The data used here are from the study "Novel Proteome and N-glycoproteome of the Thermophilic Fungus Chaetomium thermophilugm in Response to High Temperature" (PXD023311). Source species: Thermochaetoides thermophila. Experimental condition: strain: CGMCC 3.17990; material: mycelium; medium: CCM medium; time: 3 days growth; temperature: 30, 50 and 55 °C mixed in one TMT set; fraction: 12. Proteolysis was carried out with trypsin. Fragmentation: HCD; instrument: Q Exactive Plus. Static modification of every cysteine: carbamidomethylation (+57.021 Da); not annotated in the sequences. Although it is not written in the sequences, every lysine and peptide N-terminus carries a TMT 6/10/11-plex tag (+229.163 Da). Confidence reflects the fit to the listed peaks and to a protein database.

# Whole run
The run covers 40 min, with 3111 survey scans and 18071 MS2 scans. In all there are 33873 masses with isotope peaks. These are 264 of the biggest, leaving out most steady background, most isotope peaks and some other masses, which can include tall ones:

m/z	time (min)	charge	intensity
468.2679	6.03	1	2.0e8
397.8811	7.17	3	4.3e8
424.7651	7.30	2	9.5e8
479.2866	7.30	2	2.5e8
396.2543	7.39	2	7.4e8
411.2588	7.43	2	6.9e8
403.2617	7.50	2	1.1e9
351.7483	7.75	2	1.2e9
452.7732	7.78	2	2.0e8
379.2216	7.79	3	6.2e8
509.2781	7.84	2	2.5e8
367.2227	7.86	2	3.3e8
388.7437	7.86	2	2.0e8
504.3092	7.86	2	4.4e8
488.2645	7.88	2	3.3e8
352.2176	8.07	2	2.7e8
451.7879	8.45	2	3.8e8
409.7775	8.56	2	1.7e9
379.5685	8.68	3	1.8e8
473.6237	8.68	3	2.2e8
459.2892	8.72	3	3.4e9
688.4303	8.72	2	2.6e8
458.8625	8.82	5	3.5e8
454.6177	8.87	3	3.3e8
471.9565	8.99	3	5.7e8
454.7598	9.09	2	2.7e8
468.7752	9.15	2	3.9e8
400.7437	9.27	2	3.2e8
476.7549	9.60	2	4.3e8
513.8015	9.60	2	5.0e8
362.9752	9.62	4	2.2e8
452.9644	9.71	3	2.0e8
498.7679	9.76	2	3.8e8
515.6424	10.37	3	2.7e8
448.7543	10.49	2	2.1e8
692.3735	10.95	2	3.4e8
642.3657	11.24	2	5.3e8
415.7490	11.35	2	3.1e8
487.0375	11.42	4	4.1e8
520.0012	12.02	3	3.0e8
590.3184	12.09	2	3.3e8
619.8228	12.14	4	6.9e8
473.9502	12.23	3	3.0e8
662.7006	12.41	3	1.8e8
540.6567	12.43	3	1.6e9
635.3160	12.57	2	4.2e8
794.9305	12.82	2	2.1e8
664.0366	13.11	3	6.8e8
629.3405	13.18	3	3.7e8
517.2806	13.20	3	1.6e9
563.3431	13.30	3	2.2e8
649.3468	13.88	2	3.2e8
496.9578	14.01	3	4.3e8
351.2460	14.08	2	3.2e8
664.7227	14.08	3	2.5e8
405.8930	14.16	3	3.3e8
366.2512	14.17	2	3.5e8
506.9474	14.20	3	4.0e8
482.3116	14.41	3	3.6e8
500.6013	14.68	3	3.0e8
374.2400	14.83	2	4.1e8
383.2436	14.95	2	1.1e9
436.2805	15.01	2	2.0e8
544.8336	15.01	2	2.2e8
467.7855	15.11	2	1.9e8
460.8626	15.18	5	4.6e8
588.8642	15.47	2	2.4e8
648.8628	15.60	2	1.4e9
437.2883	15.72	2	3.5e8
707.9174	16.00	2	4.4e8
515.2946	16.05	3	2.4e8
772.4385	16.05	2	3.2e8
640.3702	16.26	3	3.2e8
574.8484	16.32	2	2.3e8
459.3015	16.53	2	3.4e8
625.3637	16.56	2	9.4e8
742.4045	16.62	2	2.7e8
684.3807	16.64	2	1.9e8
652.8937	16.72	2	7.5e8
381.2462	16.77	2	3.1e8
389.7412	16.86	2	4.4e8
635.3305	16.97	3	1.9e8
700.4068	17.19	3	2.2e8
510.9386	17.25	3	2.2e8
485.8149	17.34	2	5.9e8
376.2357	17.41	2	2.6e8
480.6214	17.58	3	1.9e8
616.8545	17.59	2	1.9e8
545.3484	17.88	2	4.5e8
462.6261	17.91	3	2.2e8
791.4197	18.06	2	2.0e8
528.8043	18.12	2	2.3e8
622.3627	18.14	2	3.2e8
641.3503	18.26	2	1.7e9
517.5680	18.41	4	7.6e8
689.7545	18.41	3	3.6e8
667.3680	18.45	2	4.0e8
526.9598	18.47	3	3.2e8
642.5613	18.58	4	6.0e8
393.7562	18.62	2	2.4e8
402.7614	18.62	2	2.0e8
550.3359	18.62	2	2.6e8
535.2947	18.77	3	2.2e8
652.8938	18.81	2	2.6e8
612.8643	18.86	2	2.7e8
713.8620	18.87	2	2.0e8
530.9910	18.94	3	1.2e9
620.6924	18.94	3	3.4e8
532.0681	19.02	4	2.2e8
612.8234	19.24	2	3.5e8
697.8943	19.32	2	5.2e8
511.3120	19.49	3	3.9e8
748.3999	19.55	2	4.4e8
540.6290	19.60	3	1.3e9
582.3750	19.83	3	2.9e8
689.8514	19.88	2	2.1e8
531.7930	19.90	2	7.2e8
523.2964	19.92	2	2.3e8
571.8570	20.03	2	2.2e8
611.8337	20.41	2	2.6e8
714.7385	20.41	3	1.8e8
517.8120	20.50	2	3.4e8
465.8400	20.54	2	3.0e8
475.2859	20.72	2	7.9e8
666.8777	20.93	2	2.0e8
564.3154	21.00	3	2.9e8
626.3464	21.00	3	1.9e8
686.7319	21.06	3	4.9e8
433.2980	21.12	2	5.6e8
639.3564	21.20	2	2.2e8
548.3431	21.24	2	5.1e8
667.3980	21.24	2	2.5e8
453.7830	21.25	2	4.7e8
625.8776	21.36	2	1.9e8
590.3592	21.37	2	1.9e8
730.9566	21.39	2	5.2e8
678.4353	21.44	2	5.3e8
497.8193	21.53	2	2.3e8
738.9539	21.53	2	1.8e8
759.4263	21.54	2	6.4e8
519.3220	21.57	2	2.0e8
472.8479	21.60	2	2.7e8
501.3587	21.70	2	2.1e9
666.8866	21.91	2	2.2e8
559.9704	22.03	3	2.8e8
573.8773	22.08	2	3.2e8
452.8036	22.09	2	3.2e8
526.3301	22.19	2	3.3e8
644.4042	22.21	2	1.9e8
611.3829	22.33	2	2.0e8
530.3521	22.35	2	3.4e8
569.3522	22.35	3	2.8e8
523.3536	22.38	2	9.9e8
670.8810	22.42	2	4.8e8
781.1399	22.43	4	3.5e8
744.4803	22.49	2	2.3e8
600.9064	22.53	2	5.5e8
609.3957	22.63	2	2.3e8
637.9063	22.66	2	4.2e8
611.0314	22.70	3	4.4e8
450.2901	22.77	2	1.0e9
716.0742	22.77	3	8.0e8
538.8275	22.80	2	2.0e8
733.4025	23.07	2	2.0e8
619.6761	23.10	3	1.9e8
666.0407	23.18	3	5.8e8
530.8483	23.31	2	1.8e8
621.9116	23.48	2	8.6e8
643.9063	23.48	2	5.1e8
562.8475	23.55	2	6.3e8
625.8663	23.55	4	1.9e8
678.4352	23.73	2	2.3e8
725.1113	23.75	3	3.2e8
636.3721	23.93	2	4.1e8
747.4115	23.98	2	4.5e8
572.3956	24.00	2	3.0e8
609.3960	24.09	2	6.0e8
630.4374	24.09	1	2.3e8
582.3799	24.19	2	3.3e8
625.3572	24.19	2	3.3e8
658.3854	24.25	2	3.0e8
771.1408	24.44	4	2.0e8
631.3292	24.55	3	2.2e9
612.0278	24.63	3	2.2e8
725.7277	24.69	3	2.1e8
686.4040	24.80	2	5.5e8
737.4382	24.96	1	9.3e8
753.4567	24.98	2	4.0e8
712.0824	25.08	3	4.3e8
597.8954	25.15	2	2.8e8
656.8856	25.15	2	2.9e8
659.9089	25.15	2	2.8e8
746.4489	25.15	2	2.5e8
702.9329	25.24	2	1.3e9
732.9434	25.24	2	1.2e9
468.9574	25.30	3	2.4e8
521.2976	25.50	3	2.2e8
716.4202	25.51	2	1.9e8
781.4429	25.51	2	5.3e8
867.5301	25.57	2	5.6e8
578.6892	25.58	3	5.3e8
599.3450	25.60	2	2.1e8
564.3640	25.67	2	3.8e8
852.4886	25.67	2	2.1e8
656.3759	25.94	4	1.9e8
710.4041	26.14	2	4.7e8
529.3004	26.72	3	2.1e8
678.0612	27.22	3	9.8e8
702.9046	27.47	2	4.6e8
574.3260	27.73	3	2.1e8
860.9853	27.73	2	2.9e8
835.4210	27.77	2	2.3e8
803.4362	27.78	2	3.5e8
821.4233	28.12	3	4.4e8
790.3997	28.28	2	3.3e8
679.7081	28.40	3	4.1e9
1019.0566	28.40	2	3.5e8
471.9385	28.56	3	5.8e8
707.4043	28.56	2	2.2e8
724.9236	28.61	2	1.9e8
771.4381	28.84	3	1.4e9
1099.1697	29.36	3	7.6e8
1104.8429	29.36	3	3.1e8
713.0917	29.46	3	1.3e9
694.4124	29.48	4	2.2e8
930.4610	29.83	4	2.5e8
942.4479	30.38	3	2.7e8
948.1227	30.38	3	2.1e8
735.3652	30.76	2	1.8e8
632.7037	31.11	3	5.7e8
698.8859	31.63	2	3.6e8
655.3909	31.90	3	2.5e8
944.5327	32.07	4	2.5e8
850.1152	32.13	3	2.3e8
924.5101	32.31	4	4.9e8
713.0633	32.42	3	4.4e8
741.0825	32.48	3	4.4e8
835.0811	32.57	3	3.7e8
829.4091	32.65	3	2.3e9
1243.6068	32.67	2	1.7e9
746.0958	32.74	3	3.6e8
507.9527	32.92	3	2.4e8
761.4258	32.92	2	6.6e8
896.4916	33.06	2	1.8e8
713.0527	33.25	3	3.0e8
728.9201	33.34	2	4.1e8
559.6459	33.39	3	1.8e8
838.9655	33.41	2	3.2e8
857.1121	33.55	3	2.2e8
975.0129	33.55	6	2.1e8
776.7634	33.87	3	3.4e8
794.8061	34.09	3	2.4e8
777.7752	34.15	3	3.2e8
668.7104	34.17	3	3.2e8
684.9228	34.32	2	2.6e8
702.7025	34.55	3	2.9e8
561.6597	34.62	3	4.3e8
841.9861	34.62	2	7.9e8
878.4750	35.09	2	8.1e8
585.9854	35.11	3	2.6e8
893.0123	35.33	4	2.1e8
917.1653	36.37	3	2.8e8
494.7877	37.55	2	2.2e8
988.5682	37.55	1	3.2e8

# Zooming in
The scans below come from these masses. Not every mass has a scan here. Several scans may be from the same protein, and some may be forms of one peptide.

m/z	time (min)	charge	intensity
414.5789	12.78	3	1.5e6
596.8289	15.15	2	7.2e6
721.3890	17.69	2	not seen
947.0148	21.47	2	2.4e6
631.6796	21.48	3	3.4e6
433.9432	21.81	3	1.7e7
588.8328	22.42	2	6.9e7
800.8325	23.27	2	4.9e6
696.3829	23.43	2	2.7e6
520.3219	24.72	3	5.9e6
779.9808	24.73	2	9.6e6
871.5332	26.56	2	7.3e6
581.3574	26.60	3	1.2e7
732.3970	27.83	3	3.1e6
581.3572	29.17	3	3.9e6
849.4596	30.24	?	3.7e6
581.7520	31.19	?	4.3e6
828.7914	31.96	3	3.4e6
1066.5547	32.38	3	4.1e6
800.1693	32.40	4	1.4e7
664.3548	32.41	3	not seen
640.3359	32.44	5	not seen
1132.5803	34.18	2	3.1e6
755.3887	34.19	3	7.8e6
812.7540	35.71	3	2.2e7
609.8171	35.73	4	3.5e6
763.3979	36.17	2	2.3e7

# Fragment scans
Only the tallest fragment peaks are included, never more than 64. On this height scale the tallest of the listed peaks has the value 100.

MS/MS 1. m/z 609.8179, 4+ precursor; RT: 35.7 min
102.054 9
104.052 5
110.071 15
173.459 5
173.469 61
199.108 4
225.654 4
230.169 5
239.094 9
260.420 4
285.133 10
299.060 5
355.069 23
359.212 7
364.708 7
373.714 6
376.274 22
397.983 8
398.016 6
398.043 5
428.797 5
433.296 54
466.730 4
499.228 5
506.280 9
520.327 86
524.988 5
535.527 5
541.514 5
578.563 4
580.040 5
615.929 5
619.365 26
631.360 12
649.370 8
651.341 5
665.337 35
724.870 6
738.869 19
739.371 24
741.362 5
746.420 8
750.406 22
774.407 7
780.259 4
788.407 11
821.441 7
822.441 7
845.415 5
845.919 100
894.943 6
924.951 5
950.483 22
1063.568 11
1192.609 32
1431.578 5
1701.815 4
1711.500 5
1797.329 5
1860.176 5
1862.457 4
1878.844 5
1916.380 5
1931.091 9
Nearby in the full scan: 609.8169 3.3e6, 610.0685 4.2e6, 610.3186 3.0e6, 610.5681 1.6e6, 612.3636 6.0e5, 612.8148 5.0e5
Ions assigned: 376.274 (y1+ +K), 433.296 (y2+ +G), 520.327 (y3+ +S), 649.370 (y4+ +E), 746.420 (y5+ +P), 373.714 (y5++), 359.212 (b1+ +E), 506.280 (b2+ +F), 619.365 (b3+ +L), 750.406 (b4+ +M), 821.441 (b5+ +A), 950.483 (b6+ +E), 1063.568 (b7+ +I), 1192.609 (b8+ +E), 665.337 (b9++ +H), 738.869 (b10++ +F), 788.407 (b11++ +V), 845.919 (b12++ +D), 631.360 (y4-H2O+), 364.708 (y5-H2O++), 285.133 (HF internal), 499.228 (HFVD internal), 102.054 (imm E), 104.052 (imm M), 110.071 (imm H), 230.169 (intact tag), 739.371 (b10++ isotope)
Possible identities:
- EFLMAEIEHFVDPESGK	99%
Source protein: glycine--tRNA ligase (CTHT_0023340, G0S4S3, Chaetomium thermophilum)

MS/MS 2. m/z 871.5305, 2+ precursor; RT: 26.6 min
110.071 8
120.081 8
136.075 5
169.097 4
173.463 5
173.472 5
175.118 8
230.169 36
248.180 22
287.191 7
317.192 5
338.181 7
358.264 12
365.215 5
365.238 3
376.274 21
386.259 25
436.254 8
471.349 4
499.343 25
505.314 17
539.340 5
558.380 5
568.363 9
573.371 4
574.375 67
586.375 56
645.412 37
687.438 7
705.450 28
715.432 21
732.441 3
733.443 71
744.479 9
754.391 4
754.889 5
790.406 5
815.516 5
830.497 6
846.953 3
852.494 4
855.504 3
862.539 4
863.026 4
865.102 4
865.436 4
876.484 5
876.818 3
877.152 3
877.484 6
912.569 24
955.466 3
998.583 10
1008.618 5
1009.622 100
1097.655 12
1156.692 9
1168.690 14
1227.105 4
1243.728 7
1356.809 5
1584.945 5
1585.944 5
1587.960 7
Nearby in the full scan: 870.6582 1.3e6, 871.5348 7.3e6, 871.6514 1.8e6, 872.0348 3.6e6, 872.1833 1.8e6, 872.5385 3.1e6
Ions assigned: 376.274 (y1+ +K), 574.375 (y3+ +PT), 645.412 (y4+ +A), 744.479 (y5+ +V), 815.516 (y6+ +A), 912.569 (y7+ +P), 1009.622 (y8+ +P), 505.314 (y8++), 1156.692 (y9+ +F), 1243.728 (y10+ +S), 1356.809 (y11+ +L), 287.191 (b1+ +G), 386.259 (b2+ +V), 499.343 (b3+ +L), 586.375 (b4+ +S), 733.443 (b5+ +F), 830.497 (b6+ +P), 998.583 (b8+ +PA), 1097.655 (b9+ +V), 1168.690 (b10+ +A), 568.363 (b4-H2O+), 715.432 (b5-H2O+), 358.264 (a2+), 471.349 (a3+), 558.380 (a4+), 705.450 (a5+), 863.026 (prec-NH3++), 169.097 (PA internal), 365.215 (PPAV internal), 436.254 (PPAVA internal), 120.081 (imm F), 230.169 (intact tag)
Possible identities:
- GVLSFPPAVAPTK	99%
Source protein: glycine--tRNA ligase (CTHT_0023340, G0S4S3, Chaetomium thermophilum)

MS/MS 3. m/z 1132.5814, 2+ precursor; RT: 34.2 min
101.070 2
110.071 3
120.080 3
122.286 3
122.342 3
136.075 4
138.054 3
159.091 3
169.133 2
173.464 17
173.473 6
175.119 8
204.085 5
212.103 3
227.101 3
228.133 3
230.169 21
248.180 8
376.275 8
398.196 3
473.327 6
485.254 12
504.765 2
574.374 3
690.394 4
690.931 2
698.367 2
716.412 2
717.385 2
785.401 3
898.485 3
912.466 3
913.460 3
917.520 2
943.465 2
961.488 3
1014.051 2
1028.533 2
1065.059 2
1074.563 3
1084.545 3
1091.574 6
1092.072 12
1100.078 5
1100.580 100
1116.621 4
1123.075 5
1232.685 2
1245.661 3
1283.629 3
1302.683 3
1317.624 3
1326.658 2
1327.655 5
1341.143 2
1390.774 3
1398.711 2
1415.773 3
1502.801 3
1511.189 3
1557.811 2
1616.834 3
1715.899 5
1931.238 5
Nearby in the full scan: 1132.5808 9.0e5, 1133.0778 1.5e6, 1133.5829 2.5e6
Ions assigned: 175.119 (y1+ +R), 690.394 (y6+), 917.520 (y8+ +NI), 1116.621 (y10+ +AQ), 1245.661 (y11+ +E), 1302.683 (y12+ +G), 1415.773 (y13+ +L), 1502.801 (y14+ +S), 1616.834 (y15+ +N), 1715.899 (y16+ +V), 485.254 (b3-CH4SO+), 698.367 (b5-CH4SO+), 785.401 (b6-CH4SO+), 898.485 (b7-CH4SO+), 1084.545 (b9-CH4SO+), 1100.580 (prec-CH4SO++), 101.070 (imm Q), 230.169 (intact tag)
Possible identities:
- M(+15.99)GDVNSLGEAQNIAMSLLR	90%
Source protein: J domain-containing protein (CTHT_0070140, G0SHI5, Chaetomium thermophilum)

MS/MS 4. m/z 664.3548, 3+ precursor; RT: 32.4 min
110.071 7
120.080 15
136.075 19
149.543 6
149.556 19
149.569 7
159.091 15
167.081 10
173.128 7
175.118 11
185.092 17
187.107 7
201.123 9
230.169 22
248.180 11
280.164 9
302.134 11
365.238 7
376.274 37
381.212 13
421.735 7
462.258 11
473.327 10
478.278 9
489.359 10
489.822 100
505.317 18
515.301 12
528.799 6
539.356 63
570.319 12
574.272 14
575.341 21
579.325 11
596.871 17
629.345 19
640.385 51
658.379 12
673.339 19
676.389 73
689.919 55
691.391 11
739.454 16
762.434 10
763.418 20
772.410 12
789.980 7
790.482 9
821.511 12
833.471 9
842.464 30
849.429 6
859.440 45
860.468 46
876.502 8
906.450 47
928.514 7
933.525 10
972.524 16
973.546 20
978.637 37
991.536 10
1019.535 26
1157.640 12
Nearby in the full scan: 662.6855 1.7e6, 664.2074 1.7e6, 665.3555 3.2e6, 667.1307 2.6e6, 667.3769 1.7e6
Ions assigned: 175.118 (y1+ +R), 574.272 (y4+ +FHD), 673.339 (y5+ +V), 772.410 (y6+ +V), 859.440 (y7+ +S), 972.524 (y8+ +I), 515.301 (b3+ +VAN(+0.98)), 629.345 (b5+ +GG), 849.429 (b7+ +YG), 906.450 (b8+ +G), 1019.535 (b9+ +L), 991.536 (a9+), 110.071 (imm H), 120.080 (imm F), 136.075 (imm Y), 230.169 (intact tag)
Possible identities:
- VAN(+0.98)GGYGGLISVVFHDR	95%
Source protein: cystathionine gamma-synthase (CTHT_0048260, G0SAY7, Chaetomium thermophilum)

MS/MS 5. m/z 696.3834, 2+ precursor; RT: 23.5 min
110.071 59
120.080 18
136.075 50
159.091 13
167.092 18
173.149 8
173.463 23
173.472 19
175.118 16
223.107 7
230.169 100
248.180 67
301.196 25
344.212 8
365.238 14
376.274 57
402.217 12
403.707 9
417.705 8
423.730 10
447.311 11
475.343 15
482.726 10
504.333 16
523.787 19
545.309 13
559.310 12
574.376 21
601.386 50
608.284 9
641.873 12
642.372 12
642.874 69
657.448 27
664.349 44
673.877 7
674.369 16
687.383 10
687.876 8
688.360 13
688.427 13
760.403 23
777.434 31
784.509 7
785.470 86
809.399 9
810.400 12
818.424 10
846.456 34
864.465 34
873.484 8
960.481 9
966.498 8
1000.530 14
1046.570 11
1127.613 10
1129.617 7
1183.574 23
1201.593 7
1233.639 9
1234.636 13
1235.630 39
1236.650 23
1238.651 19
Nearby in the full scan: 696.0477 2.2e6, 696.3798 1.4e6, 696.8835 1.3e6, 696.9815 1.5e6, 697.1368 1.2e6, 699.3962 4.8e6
Ions assigned: nothing assigned
Possible identities: no peptide assigned

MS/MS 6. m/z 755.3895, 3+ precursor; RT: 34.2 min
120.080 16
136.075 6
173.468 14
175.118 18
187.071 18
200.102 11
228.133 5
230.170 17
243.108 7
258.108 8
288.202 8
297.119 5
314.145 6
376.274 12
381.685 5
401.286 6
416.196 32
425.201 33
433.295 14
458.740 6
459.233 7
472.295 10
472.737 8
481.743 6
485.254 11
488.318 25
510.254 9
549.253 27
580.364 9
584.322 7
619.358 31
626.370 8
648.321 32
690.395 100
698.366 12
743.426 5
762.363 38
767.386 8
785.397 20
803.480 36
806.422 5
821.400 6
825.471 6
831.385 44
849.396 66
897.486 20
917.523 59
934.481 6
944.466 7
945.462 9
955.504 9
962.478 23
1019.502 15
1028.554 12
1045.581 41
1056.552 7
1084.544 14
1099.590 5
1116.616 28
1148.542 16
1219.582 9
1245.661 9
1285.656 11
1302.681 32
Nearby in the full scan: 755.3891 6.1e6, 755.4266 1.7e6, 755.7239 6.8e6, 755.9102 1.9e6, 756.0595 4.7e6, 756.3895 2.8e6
The same neutral mass as scan 3, in a different charge state and at about the same time. The peaks in common include scan 3's y1+, y6+, y8+, y10+, y11+ and y12+.
Ions assigned: 175.118 (y1+ +R), 288.202 (y2+ +L), 401.286 (y3+ +L), 488.318 (y4+ +S), 619.358 (y5+ +M), 690.395 (y6+ +A), 803.480 (y7+ +I), 917.523 (y8+ +N), 1045.581 (y9+ +Q), 1116.616 (y10+ +A), 1245.661 (y11+ +E), 1302.681 (y12+ +G), 549.253 (b3+ +M(+15.99)GD), 648.321 (b4+ +V), 762.363 (b5+ +N), 849.396 (b6+ +S), 962.478 (b7+ +L), 1019.502 (b8+ +G), 1148.542 (b9+ +E), 1219.582 (b10+ +A), 1028.554 (y9-NH3+), 1099.590 (y10-NH3+), 1285.656 (y12-NH3+), 485.254 (b3-CH4SO+), 584.322 (b4-CH4SO+), 698.366 (b5-CH4SO+), 785.397 (b6-CH4SO+), 831.385 (b6-H2O+), 945.462 (b7-NH3+), 955.504 (b8-CH4SO+), 1084.544 (b9-CH4SO+), 821.400 (a6+), 934.481 (a7+), 187.071 (GE internal), 200.102 (AQ internal), 228.133 (NI internal), 243.108 (QN internal), 258.108 (GEA internal), 314.145 (AQN internal), 230.170 (intact tag)
Possible identities:
- M(+15.99)GDVNSLGEAQNIAMSLLR	99%
Source protein: J domain-containing protein (CTHT_0070140, G0SHI5, Chaetomium thermophilum)

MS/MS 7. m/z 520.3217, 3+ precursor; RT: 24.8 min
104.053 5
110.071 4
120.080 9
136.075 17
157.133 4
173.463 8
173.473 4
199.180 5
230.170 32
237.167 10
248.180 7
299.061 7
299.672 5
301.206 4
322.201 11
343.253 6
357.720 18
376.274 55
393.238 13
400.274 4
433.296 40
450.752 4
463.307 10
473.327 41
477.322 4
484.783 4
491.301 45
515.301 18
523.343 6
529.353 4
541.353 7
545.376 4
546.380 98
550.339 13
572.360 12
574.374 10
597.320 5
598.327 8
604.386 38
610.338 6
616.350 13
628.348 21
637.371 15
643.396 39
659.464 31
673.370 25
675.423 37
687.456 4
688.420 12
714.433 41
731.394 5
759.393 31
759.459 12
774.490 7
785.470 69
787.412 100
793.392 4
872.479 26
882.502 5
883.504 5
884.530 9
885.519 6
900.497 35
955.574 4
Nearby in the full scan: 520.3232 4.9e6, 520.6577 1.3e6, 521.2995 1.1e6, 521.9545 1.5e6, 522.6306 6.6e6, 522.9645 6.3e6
Ions assigned: 376.274 (y1+ +K), 491.301 (y2+ +D), 604.386 (y3+ +L), 675.423 (y4+ +A), 774.490 (y5+ +V), 572.360 (b4+), 643.396 (b5+ +A), 714.433 (b6+ +A), 785.470 (b7+ +A), 884.530 (b8+ +V), 955.574 (b9+ +A), 473.327 (a3+), 230.170 (intact tag)
Possible identities:
- TIGAAAAVALDK	98%
Source protein: NAD(P)H-hydrate epimerase (CTHT_0010540, G0S0M4, Chaetomium thermophilum)

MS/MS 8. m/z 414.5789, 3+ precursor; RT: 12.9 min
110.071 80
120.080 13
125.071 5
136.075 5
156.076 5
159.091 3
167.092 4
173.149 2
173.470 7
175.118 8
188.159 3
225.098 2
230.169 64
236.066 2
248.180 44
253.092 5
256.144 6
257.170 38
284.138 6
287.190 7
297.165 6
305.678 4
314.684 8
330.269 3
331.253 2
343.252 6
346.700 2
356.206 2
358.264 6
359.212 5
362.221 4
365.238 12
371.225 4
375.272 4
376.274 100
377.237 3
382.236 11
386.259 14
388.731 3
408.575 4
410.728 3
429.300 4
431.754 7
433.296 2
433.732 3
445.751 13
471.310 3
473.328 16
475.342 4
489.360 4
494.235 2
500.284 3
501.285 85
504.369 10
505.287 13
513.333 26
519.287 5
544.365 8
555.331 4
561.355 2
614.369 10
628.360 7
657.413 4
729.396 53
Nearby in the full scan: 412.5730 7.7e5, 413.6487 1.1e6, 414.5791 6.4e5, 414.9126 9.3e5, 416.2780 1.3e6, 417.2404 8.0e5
Ions assigned: 376.274 (y1+ +K), 513.333 (y2+ +H), 257.170 (y2++), 628.360 (y3+ +D), 314.684 (y3++), 371.225 (y4++ +L), 287.190 (b1+ +G), 386.259 (b2+ +V), 501.285 (b3+ +D), 614.369 (b4+ +L), 729.396 (b5+ +D), 433.732 (b6++ +H), 305.678 (y3-H2O++), 362.221 (y4-H2O++), 358.264 (a2+), 408.575 (prec-H2O+++), 225.098 (DH-CO internal), 253.092 (DH internal), 110.071 (imm H), 230.169 (intact tag)
Possible identities:
- GVDLDHK	99%
Source protein: Structural maintenance of chromosomes protein 4 (CTHT_0017120, G0S2G2, Chaetomium thermophilum)

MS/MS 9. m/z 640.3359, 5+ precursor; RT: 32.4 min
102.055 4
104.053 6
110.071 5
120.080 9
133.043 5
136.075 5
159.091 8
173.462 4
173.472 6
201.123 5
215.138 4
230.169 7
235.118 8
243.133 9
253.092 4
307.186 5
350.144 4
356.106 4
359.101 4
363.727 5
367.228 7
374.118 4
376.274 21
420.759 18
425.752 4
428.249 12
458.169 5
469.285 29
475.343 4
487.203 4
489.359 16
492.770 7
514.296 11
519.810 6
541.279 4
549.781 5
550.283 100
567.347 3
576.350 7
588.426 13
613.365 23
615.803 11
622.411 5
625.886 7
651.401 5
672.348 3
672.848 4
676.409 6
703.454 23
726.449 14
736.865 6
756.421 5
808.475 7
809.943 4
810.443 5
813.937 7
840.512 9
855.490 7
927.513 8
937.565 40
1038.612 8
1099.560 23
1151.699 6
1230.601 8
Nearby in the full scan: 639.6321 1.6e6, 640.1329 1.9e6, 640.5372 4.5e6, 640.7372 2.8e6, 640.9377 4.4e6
Ions assigned: 376.274 (y1+ +K), 489.359 (y2+ +L), 588.426 (y3+ +V), 703.454 (y4+ +D), 840.512 (y5+ +H), 420.759 (y5++), 937.565 (y6+ +P), 469.285 (y6++), 1038.612 (y7+ +T), 519.810 (y7++), 1151.699 (y8+ +L), 576.350 (y8++), 625.886 (y9++ +V), 676.409 (y10++ +T), 756.421 (y11++ +C), 813.937 (y12++ +D), 367.228 (b1+ +H), 514.296 (b2+ +F), 613.365 (b3+ +V), 307.186 (b3++), 726.449 (b4+ +L), 363.727 (b4++), 855.490 (b5+ +E), 428.249 (b5++), 492.770 (b6++ +E), 1099.560 (b7+ +D), 550.283 (b7++), 1230.601 (b8+ +M), 615.803 (b8++), 672.348 (b9++ +L), 736.865 (b10++ +E), 567.347 (y8-H2O++), 541.279 (b7-H2O++), 201.123 (TV internal), 215.138 (LT internal), 235.118 (PH internal), 243.133 (LE internal), 253.092 (HD internal), 350.144 (PHD internal), 356.106 (EED-H2O internal), 374.118 (EED internal), 487.203 (LEED internal), 102.055 (imm E), 104.053 (imm M), 110.071 (imm H), 120.080 (imm F), 133.043 (imm C(cam)), 230.169 (intact tag), 672.848 (b9++ isotope)
Possible identities:
- HFVLEEDMLEVDCTVLTPHDVLK	99%
Source protein: glycine--tRNA ligase (CTHT_0023340, G0S4S3, Chaetomium thermophilum)

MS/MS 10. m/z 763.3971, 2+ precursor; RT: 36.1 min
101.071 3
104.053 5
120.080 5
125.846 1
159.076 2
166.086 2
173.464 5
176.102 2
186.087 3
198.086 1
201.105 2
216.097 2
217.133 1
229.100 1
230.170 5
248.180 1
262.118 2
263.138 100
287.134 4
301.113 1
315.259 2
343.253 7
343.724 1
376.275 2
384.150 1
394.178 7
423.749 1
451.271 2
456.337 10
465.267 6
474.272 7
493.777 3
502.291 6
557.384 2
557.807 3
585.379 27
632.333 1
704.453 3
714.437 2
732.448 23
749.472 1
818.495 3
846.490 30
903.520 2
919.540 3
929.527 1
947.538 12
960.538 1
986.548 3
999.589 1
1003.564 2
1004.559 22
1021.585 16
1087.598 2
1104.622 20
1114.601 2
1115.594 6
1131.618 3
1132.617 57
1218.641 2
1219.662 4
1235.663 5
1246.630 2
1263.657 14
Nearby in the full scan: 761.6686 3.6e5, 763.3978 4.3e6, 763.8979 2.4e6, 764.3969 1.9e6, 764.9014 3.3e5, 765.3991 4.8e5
Ions assigned: 166.086 (y1+ +F), 263.138 (y2+ +P), 394.178 (y3+ +M), 343.253 (b1+ +L), 456.337 (b2+ +L), 585.379 (b3+ +E), 732.448 (b4+ +F), 846.490 (b5+ +N), 947.538 (b6+ +T), 1004.559 (b7+ +G), 1132.617 (b8+ +Q), 1263.657 (b9+ +M), 714.437 (b4-H2O+), 929.527 (b6-H2O+), 986.548 (b7-H2O+), 1114.601 (b8-H2O+), 1115.594 (b8-NH3+), 1246.630 (b9-NH3+), 315.259 (a1+), 557.384 (a3+), 704.453 (a4+), 818.495 (a5+), 919.540 (a6+), 1104.622 (a8+), 1235.663 (a9+), 159.076 (TG internal), 186.087 (GQ internal), 198.086 (NT-H2O internal), 201.105 (MP-CO internal), 216.097 (NT internal), 229.100 (MP internal), 262.118 (FN internal), 287.134 (TGQ internal), 101.071 (imm Q), 104.053 (imm M), 120.080 (imm F), 230.170 (intact tag)
Possible identities:
- LLEFNTGQMPF	99%
Source protein: glycine--tRNA ligase (CTHT_0023340, G0S4S3, Chaetomium thermophilum)

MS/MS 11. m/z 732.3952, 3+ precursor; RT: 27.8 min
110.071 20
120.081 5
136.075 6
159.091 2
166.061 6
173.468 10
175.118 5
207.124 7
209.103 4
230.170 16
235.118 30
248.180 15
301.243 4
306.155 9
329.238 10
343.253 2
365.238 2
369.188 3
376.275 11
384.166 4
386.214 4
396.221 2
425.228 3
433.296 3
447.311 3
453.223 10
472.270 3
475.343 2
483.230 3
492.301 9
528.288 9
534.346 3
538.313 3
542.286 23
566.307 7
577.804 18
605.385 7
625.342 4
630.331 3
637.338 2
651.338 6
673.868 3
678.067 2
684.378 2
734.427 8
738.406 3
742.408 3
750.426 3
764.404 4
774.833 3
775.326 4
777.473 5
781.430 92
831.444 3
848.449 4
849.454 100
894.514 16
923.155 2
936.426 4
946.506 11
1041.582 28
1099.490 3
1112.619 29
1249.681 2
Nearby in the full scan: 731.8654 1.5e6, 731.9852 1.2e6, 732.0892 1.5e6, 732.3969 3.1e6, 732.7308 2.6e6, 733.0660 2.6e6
Ions assigned: 175.118 (y1+ +R), 386.214 (y3+ +PN), 684.378 (y6+ +AIN), 781.430 (y7+ +P), 894.514 (y8+ +I), 1041.582 (y9+ +F), 1112.619 (y10+ +A), 1249.681 (y11+ +H), 625.342 (y11++), 673.868 (y12++ +P), 329.238 (b1+ +V), 492.301 (b2+ +Y), 605.385 (b3+ +L), 734.427 (b4+ +E), 849.454 (b5+ +D), 946.506 (b6+ +P), 542.286 (b7++ +H), 577.804 (b8++ +A), 651.338 (b9++ +F), 369.188 (y3-NH3+), 483.230 (y4-NH3+), 764.404 (y7-NH3+), 831.444 (b5-H2O+), 301.243 (a1+), 207.124 (PH-CO internal), 209.103 (HA internal), 235.118 (PH internal), 306.155 (PHA internal), 396.221 (PAIN internal), 453.223 (PHAF internal), 566.307 (PHAFI internal), 110.071 (imm H), 120.081 (imm F), 136.075 (imm Y), 230.170 (intact tag)
Possible identities:
- VYLEDPHAFIPAINPNR	99%
Source protein: Hypercellular protein hypA-like protein (CTHT_0028180, G0S7H7, Chaetomium thermophilum)

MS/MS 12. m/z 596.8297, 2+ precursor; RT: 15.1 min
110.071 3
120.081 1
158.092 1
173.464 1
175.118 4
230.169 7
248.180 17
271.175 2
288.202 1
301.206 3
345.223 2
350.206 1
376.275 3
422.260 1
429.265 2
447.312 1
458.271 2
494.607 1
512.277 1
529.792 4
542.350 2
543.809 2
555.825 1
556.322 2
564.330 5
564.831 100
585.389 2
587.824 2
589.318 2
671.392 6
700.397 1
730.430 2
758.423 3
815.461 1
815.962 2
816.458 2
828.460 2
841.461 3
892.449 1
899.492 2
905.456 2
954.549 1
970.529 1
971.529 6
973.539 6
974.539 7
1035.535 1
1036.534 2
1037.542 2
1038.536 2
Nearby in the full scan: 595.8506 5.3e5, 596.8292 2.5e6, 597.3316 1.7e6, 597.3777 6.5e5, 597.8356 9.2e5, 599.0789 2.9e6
Ions assigned: 175.118 (y1+ +R), 288.202 (y2+ +L), 892.449 (y7+), 301.206 (b1+ +A), 429.265 (b2+ +Q), 542.350 (b3+ +L), 671.392 (b4+ +E), 758.423 (b5+ +S), 905.456 (b6+ +M(+15.99)), 158.092 (y1-NH3+), 271.175 (y2-NH3+), 458.271 (y4-CH4SO+), 700.397 (y6-CH4SO+), 828.460 (y7-CH4SO+), 841.461 (b6-CH4SO+), 954.549 (b7-CH4SO+), 730.430 (a5+), 564.831 (prec-CH4SO++), 587.824 (prec-H2O++), 230.169 (intact tag)
Possible identities:
- AQLESM(+15.99)LR	90%
Source protein: glycine--tRNA ligase (CTHT_0023340, G0S4S3, Chaetomium thermophilum)

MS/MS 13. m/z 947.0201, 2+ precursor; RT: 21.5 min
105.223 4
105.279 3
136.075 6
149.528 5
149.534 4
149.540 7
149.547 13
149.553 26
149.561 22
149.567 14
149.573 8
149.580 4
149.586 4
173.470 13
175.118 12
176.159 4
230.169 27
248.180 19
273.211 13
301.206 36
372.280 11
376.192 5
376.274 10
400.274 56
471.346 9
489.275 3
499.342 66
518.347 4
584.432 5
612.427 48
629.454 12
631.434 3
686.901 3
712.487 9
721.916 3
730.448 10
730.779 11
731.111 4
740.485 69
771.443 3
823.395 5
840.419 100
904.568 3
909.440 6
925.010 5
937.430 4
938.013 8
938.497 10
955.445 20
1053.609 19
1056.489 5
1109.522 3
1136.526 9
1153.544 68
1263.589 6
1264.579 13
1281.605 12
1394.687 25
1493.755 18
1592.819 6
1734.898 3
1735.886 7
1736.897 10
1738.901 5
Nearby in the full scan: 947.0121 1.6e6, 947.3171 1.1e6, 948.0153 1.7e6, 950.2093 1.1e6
Ions assigned: 175.118 (y1+ +R), 376.192 (y3+ +SN), 489.275 (y4+ +L), 840.419 (y7+ +STY), 955.445 (y8+ +N(+0.98)), 1056.489 (y9+ +T), 1153.544 (y10+ +P), 1281.605 (y11+ +Q), 1394.687 (y12+ +L), 1493.755 (y13+ +V), 1592.819 (y14+ +V), 301.206 (b1+ +A), 400.274 (b2+ +V), 499.342 (b3+ +V), 612.427 (b4+ +L), 740.485 (b5+ +Q), 1053.609 (b8+ +PTN(+0.98)), 823.395 (y7-NH3+), 937.430 (y8-H2O+), 1136.526 (y10-NH3+), 1263.589 (y11-H2O+), 1264.579 (y11-NH3+), 273.211 (a1+), 372.280 (a2+), 471.346 (a3+), 584.432 (a4+), 712.487 (a5+), 938.013 (prec-H2O++), 938.497 (prec-NH3++), 136.075 (imm Y), 230.169 (intact tag)
Possible identities:
- AVVLQPTN(+0.98)STYLSNR	99%
Source protein: J domain-containing protein (CTHT_0070140, G0SHI5, Chaetomium thermophilum)

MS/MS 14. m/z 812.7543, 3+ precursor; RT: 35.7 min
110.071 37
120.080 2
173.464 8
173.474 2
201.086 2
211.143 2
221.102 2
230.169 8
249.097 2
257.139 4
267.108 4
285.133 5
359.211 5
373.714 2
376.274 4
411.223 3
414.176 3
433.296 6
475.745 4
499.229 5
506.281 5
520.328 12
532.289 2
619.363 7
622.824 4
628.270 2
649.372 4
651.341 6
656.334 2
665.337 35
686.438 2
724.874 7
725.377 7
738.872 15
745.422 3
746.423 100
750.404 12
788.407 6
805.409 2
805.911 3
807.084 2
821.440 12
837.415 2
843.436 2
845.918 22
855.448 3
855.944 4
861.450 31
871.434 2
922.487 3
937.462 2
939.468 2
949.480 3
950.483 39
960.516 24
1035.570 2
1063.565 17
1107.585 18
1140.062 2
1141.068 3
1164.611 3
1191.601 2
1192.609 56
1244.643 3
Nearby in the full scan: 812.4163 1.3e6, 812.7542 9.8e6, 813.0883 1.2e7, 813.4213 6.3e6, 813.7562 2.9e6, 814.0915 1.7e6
Same neutral mass as scan 1, at another charge and at about the same time. The peaks in common include scan 1's b11++, b12++, y1+, y2+, y3+, y4+, y5+ and y5++.
Ions assigned: 376.274 (y1+ +K), 433.296 (y2+ +G), 520.328 (y3+ +S), 649.372 (y4+ +E), 746.423 (y5+ +P), 373.714 (y5++), 861.450 (y6+ +D), 960.516 (y7+ +V), 1107.585 (y8+ +F), 1244.643 (y9+ +H), 622.824 (y9++), 359.211 (b1+ +E), 506.281 (b2+ +F), 619.363 (b3+ +L), 750.404 (b4+ +M), 821.440 (b5+ +A), 950.483 (b6+ +E), 1063.565 (b7+ +I), 1192.609 (b8+ +E), 665.337 (b9++ +H), 738.872 (b10++ +F), 788.407 (b11++ +V), 845.918 (b12++ +D), 843.436 (y6-H2O+), 656.334 (b9-H2O++), 922.487 (a6+), 1035.570 (a7+), 1164.611 (a8+), 807.084 (prec-NH3+++), 201.086 (AE internal), 249.097 (EH-H2O internal), 257.139 (HF-CO internal), 267.108 (EH internal), 285.133 (HF internal), 414.176 (EHF internal), 499.229 (HFVD internal), 110.071 (imm H), 120.080 (imm F), 230.169 (intact tag)
Possible identities:
- EFLMAEIEHFVDPESGK	99%
Source protein: glycine--tRNA ligase (CTHT_0023340, G0S4S3, Chaetomium thermophilum)

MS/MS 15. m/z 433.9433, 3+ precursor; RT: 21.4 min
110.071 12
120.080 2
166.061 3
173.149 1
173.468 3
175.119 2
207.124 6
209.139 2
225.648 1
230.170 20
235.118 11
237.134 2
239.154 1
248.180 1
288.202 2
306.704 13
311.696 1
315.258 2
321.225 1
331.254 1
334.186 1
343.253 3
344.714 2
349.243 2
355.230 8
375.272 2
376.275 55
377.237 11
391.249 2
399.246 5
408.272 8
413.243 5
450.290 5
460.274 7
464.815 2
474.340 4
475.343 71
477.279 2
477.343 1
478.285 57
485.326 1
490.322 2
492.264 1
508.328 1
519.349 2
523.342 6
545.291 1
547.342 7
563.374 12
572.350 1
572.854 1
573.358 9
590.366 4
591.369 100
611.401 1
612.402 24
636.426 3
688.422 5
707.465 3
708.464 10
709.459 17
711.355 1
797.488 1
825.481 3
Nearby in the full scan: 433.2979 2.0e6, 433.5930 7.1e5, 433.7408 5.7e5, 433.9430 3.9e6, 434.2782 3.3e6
Ions assigned: 376.275 (y1+ +K), 475.343 (y2+ +V), 612.402 (y3+ +H), 306.704 (y3++), 709.459 (y4+ +P), 355.230 (y4++), 377.237 (b1+ +F), 478.285 (b2+ +T), 591.369 (b3+ +L), 688.422 (b4+ +P), 825.481 (b5+ +H), 413.243 (b5++), 460.274 (b2-H2O+), 573.358 (b3-H2O+), 349.243 (a1+), 450.290 (a2+), 563.374 (a3+), 797.488 (a5+), 207.124 (PH-CO internal), 209.139 (HV-CO internal), 235.118 (PH internal), 237.134 (HV internal), 334.186 (PHV internal), 110.071 (imm H), 120.080 (imm F), 230.170 (intact tag)
Possible identities:
- FTLPHVK	99%
Source protein: Uncharacterized protein (CTHT_0069900, G0SHG1, Chaetomium thermophilum)

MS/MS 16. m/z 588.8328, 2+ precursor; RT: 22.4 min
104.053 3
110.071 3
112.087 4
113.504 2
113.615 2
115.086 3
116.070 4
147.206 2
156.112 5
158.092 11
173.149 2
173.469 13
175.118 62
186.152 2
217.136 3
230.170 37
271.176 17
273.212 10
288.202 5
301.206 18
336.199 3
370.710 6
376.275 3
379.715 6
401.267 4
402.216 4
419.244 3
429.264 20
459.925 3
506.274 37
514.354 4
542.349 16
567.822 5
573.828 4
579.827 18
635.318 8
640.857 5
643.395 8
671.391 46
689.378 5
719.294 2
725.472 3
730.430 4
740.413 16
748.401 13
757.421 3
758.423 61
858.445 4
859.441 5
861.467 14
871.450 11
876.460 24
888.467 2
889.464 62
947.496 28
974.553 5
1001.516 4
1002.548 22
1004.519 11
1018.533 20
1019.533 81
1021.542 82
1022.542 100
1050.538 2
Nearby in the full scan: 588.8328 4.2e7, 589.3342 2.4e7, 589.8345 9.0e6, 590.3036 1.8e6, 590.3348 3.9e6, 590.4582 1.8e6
Against scan 12, the neutral mass is about 15.99 Da lighter. Recurring here: scan 12's b1+, b2+, b3+, b4+, b5+, y1+ and y2+. Shifted by that mass: scan 12's b6+ to 889.464, y7+ to 876.460.
Ions assigned: 175.118 (y1+ +R), 288.202 (y2+ +L), 419.244 (y3+ +M), 506.274 (y4+ +S), 635.318 (y5+ +E), 748.401 (y6+ +L), 876.460 (y7+ +Q), 301.206 (b1+ +A), 429.264 (b2+ +Q), 542.349 (b3+ +L), 671.391 (b4+ +E), 758.423 (b5+ +S), 889.464 (b6+ +M), 1002.548 (b7+ +L), 158.092 (y1-NH3+), 271.176 (y2-NH3+), 402.216 (y3-NH3+), 858.445 (y7-H2O+), 859.441 (y7-NH3+), 740.413 (b5-H2O+), 871.450 (b6-H2O+), 273.212 (a1+), 401.267 (a2+), 514.354 (a3+), 643.395 (a4+), 730.430 (a5+), 861.467 (a6+), 974.553 (a7+), 579.827 (prec-H2O++), 104.053 (imm M), 112.087 (imm R-NH3), 230.170 (intact tag)
Possible identities:
- AQLESMLR	99%
Source protein: glycine--tRNA ligase (CTHT_0023340, G0S4S3, Chaetomium thermophilum)

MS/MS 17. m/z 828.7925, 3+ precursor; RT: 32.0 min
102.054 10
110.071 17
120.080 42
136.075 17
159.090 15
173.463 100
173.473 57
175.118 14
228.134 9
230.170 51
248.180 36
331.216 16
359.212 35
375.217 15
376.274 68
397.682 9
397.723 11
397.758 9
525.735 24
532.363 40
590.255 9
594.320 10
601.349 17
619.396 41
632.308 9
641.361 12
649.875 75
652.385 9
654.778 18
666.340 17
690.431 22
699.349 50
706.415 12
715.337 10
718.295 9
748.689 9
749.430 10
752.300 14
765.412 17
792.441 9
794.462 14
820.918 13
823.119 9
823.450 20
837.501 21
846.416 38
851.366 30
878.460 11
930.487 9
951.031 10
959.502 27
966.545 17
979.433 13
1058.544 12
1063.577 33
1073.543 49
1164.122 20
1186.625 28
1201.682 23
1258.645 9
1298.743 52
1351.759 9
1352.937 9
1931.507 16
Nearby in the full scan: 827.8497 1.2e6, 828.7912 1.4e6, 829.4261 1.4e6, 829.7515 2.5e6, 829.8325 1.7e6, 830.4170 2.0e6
Ions assigned: 175.118 (y1+ +R), 749.430 (y4+ +GCK), 375.217 (y4++), 878.460 (y5+ +E), 1201.682 (y8+ +PLL), 601.349 (y8++), 1298.743 (y9+ +P), 649.875 (y9++), 706.415 (y10++ +L), 951.031 (y14++), 1063.577 (y16++ +PQ), 359.212 (b1+ +E), 699.349 (b4+ +PQD), 846.416 (b5+ +F), 959.502 (b6+ +L), 1073.543 (b7+ +N), 1186.625 (b8+ +L), 641.361 (y9-NH3++), 331.216 (a1+), 823.119 (prec-NH3+++), 715.337 (PQDFLN internal), 102.054 (imm E), 120.080 (imm F), 230.170 (intact tag), 823.450 (prec-NH3+++ isotope)
Possible identities:
- EPQDFLNLPPLLEGCKR	99%
Source protein: Uncharacterized protein (CTHT_0069900, G0SHG1, Chaetomium thermophilum)

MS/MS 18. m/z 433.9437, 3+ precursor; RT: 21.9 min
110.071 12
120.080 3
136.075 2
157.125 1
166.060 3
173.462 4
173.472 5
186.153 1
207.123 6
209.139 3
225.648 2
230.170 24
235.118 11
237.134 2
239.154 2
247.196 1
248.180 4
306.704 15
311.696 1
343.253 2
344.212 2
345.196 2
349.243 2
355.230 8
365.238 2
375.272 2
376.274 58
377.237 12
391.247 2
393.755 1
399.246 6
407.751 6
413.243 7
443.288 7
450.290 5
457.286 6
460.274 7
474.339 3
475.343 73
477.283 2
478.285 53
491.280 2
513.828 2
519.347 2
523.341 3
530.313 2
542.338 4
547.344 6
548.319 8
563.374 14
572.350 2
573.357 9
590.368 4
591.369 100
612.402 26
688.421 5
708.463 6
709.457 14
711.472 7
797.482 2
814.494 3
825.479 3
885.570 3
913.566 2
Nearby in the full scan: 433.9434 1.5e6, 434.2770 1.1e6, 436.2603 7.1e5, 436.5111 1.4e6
Same precursor as scan 15. Shared peaks include that scan's b5+, b5++, y1+, y2+, y3+, y3++, y4+ and y4++.
Ions assigned: 376.274 (y1+ +K), 475.343 (y2+ +V), 612.402 (y3+ +H), 306.704 (y3++), 709.457 (y4+ +P), 355.230 (y4++), 377.237 (b1+ +F), 478.285 (b2+ +T), 591.369 (b3+ +L), 688.421 (b4+ +P), 825.479 (b5+ +H), 413.243 (b5++), 460.274 (b2-H2O+), 573.357 (b3-H2O+), 349.243 (a1+), 450.290 (a2+), 563.374 (a3+), 797.482 (a5+), 207.123 (PH-CO internal), 209.139 (HV-CO internal), 235.118 (PH internal), 237.134 (HV internal), 110.071 (imm H), 120.080 (imm F), 230.170 (intact tag)
Possible identities:
- FTLPHVK	99%
Source protein: Uncharacterized protein (CTHT_0069900, G0SHG1, Chaetomium thermophilum)

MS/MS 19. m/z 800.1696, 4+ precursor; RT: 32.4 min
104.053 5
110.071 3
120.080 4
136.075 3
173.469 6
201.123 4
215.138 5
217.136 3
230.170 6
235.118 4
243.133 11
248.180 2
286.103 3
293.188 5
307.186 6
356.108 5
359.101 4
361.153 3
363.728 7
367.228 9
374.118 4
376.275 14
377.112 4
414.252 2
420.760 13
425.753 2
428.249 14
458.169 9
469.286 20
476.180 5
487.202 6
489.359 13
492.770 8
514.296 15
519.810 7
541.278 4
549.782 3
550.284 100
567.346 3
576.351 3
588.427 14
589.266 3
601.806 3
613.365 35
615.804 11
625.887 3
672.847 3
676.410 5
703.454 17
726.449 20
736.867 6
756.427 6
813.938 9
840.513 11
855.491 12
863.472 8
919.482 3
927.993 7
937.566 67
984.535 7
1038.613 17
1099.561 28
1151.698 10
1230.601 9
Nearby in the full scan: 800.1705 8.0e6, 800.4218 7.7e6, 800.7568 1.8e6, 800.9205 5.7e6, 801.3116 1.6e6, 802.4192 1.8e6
The same neutral mass as scan 9, in a different charge state and at about the same time. Recurring here: that scan's y7+, y7++, y8+, y8++, y9++, y10++, y11++ and y12++.
Ions assigned: 376.275 (y1+ +K), 489.359 (y2+ +L), 588.427 (y3+ +V), 703.454 (y4+ +D), 840.513 (y5+ +H), 420.760 (y5++), 937.566 (y6+ +P), 469.286 (y6++), 1038.613 (y7+ +T), 519.810 (y7++), 1151.698 (y8+ +L), 576.351 (y8++), 625.887 (y9++ +V), 676.410 (y10++ +T), 756.427 (y11++ +C), 813.938 (y12++ +D), 863.472 (y13++ +V), 927.993 (y14++ +E), 367.228 (b1+ +H), 514.296 (b2+ +F), 613.365 (b3+ +V), 307.186 (b3++), 726.449 (b4+ +L), 363.728 (b4++), 855.491 (b5+ +E), 428.249 (b5++), 984.535 (b6+ +E), 492.770 (b6++), 1099.561 (b7+ +D), 550.284 (b7++), 1230.601 (b8+ +M), 615.804 (b8++), 736.867 (b10++ +LE), 567.346 (y8-H2O++), 919.482 (y14-NH3++), 541.278 (b7-H2O++), 201.123 (TV internal), 215.138 (LT internal), 235.118 (PH internal), 243.133 (LE internal), 356.108 (EED-H2O internal), 359.101 (DCT-H2O internal), 361.153 (CTV internal), 374.118 (EED internal), 377.112 (DCT internal), 476.180 (VDCT internal), 487.202 (LEED internal), 104.053 (imm M), 110.071 (imm H), 120.080 (imm F), 230.170 (intact tag)
Possible identities:
- HFVLEEDMLEVDCTVLTPHDVLK	99%
Source protein: glycine--tRNA ligase (CTHT_0023340, G0S4S3, Chaetomium thermophilum)

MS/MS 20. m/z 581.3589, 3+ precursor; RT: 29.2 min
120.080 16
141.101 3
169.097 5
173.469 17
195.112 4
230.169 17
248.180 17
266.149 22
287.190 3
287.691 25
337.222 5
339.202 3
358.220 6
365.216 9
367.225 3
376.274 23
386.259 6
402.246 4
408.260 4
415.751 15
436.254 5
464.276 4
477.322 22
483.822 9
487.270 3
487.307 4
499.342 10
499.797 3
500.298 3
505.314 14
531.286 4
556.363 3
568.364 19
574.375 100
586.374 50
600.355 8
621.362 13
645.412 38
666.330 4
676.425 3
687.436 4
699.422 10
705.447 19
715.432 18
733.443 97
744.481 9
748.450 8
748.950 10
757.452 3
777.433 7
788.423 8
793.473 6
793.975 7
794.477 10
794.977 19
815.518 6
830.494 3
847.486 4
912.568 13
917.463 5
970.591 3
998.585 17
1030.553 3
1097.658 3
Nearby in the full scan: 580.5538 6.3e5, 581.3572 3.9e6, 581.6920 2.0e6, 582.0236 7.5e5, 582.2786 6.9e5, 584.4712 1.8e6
The same neutral mass as scan 2, at another charge, but 3 min later. Shared peaks include scan 2's b9+, y1+, y3+, y4+, y5+, y6+, y7+ and y8++.
Ions assigned: 376.274 (y1+ +K), 477.322 (y2+ +T), 574.375 (y3+ +P), 287.691 (y3++), 645.412 (y4+ +A), 744.481 (y5+ +V), 815.518 (y6+ +A), 408.260 (y6++), 912.568 (y7+ +P), 505.314 (y8++ +P), 287.190 (b1+ +G), 386.259 (b2+ +V), 499.342 (b3+ +L), 586.374 (b4+ +S), 733.443 (b5+ +F), 830.494 (b6+ +P), 998.585 (b8+ +PA), 1097.658 (b9+ +V), 556.363 (y3-H2O+), 568.364 (b4-H2O+), 715.432 (b5-H2O+), 705.447 (a5+), 970.591 (a8+), 141.101 (PA-CO internal), 169.097 (PA internal), 195.112 (PP internal), 266.149 (PPA internal), 339.202 (PAVA internal), 365.216 (PPAV internal), 436.254 (PPAVA internal), 120.080 (imm F), 230.169 (intact tag)
Possible identities:
- GVLSFPPAVAPTK	99%
Source protein: glycine--tRNA ligase (CTHT_0023340, G0S4S3, Chaetomium thermophilum)

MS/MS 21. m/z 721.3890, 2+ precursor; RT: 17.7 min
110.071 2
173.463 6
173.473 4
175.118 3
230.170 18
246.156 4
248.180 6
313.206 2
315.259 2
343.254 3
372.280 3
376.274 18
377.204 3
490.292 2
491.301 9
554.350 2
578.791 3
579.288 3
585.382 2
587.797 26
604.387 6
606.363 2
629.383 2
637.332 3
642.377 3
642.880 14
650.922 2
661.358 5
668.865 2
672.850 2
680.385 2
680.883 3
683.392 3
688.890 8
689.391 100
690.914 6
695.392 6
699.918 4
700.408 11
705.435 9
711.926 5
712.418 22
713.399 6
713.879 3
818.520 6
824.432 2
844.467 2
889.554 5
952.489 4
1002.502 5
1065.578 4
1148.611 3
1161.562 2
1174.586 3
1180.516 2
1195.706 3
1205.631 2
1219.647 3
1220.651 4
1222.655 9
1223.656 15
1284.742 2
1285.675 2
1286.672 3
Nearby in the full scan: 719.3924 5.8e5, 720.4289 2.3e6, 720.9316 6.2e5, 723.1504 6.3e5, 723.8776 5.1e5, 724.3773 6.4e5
Ions assigned: 376.274 (y1+ +K), 491.301 (y2+ +D), 695.392 (y4+ +GF), 824.432 (y5+ +E), 952.489 (y6+ +Q), 1065.578 (y7+ +I), 377.204 (b1+ +M(+15.99)), 490.292 (b2+ +I), 554.350 (b3-CH4SO+), 683.392 (b4-CH4SO+), 1002.502 (b7-CH4SO+), 689.391 (prec-CH4SO++), 230.170 (intact tag)
Possible identities:
- M(+15.99)IQEGFDK	90%
Source protein: GTPase-activating protein for-like protein (CTHT_0033600, G0S5U0, Chaetomium thermophilum)

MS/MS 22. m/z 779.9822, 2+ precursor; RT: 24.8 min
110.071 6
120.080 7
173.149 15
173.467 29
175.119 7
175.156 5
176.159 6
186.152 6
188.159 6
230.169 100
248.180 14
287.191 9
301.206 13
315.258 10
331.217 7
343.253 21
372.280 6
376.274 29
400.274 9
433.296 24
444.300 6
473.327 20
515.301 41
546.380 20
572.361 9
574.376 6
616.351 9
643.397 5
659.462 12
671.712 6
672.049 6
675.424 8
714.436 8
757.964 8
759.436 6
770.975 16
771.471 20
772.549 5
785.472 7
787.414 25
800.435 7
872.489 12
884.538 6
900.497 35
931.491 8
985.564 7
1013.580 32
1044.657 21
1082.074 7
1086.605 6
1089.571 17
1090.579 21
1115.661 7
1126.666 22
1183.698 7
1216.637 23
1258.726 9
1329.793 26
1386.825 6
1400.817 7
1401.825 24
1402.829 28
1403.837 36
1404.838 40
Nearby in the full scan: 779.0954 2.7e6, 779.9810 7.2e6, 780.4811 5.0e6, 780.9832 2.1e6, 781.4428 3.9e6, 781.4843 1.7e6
Same neutral mass as scan 7, in a different charge state and at about the same time. The peaks in common include that scan's b4+, b5+, b6+, b7+, b8+, y1+ and y4+.
Ions assigned: 376.274 (y1+ +K), 675.424 (y4+ +ALD), 1115.661 (y10+), 331.217 (b1+ +T), 444.300 (b2+ +I), 572.361 (b4+ +GA), 643.397 (b5+ +A), 714.436 (b6+ +A), 785.472 (b7+ +A), 884.538 (b8+ +V), 1183.698 (b11+ +ALD), 473.327 (a3+), 770.975 (prec-H2O++), 771.471 (prec-NH3++), 230.169 (intact tag)
Possible identities:
- TIGAAAAVALDK	99%
Source protein: NAD(P)H-hydrate epimerase (CTHT_0010540, G0S0M4, Chaetomium thermophilum)

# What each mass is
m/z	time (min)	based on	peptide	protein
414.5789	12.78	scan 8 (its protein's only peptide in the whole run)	GVDLDHK	Structural maintenance of chromosomes protein 4 (G0S2G2) (rests on one peptide)
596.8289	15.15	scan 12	AQLESM(+15.99)LR	glycine--tRNA ligase (G0S4S3)
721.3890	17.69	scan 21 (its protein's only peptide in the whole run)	M(+15.99)IQEGFDK	GTPase-activating protein for-like protein (G0S5U0) (rests on one peptide)
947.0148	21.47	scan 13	AVVLQPTN(+0.98)STYLSNR	J domain-containing protein (G0SHI5)
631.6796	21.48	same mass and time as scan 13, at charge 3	AVVLQPTN(+0.98)STYLSNR	J domain-containing protein (G0SHI5)
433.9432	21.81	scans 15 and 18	FTLPHVK	Uncharacterized protein (G0SHG1)
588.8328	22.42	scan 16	AQLESMLR	glycine--tRNA ligase (G0S4S3)
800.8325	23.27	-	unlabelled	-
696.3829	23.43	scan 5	unlabelled	-
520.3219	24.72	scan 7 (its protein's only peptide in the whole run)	TIGAAAAVALDK	NAD(P)H-hydrate epimerase (G0S0M4) (rests on one peptide)
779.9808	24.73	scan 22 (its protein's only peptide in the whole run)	TIGAAAAVALDK	NAD(P)H-hydrate epimerase (G0S0M4) (rests on one peptide)
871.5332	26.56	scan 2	GVLSFPPAVAPTK	glycine--tRNA ligase (G0S4S3)
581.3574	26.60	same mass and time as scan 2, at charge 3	GVLSFPPAVAPTK	glycine--tRNA ligase (G0S4S3)
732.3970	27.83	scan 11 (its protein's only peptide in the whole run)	VYLEDPHAFIPAINPNR	Hypercellular protein hypA-like protein (G0S7H7) (rests on one peptide)
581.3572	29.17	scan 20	GVLSFPPAVAPTK	glycine--tRNA ligase (G0S4S3)
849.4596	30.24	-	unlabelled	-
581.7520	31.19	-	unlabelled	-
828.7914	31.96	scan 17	EPQDFLNLPPLLEGCKR	Uncharacterized protein (G0SHG1)
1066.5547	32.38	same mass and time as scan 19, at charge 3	HFVLEEDMLEVDCTVLTPHDVLK	glycine--tRNA ligase (G0S4S3)
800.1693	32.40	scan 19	HFVLEEDMLEVDCTVLTPHDVLK	glycine--tRNA ligase (G0S4S3)
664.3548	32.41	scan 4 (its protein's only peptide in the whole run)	VAN(+0.98)GGYGGLISVVFHDR	cystathionine gamma-synthase (G0SAY7) (rests on one peptide)
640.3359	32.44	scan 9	HFVLEEDMLEVDCTVLTPHDVLK	glycine--tRNA ligase (G0S4S3)
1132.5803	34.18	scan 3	M(+15.99)GDVNSLGEAQNIAMSLLR	J domain-containing protein (G0SHI5)
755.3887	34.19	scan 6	M(+15.99)GDVNSLGEAQNIAMSLLR	J domain-containing protein (G0SHI5)
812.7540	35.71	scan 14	EFLMAEIEHFVDPESGK	glycine--tRNA ligase (G0S4S3)
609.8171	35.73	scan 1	EFLMAEIEHFVDPESGK	glycine--tRNA ligase (G0S4S3)
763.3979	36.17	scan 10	LLEFNTGQMPF	glycine--tRNA ligase (G0S4S3)

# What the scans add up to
- Scans 1, 2, 9, 10, 12, 14, 16, 19 and 20: 5 peptides of glycine--tRNA ligase (CTHT_0023340, G0S4S3, Chaetomium thermophilum). These scans cover residues 16-23, 62-84, 233-243, 267-283 and 533-545 of its 664 residues.
- Scans 3, 6 and 13: 2 peptides of J domain-containing protein (CTHT_0070140, G0SHI5, Chaetomium thermophilum). These scans cover residues 411-425 and 546-564 of its 877 residues.
- Scans 15, 17 and 18: 2 peptides of Uncharacterized protein (CTHT_0069900, G0SHG1, Chaetomium thermophilum). These scans cover residues 112-118 and 130-146 of its 394 residues.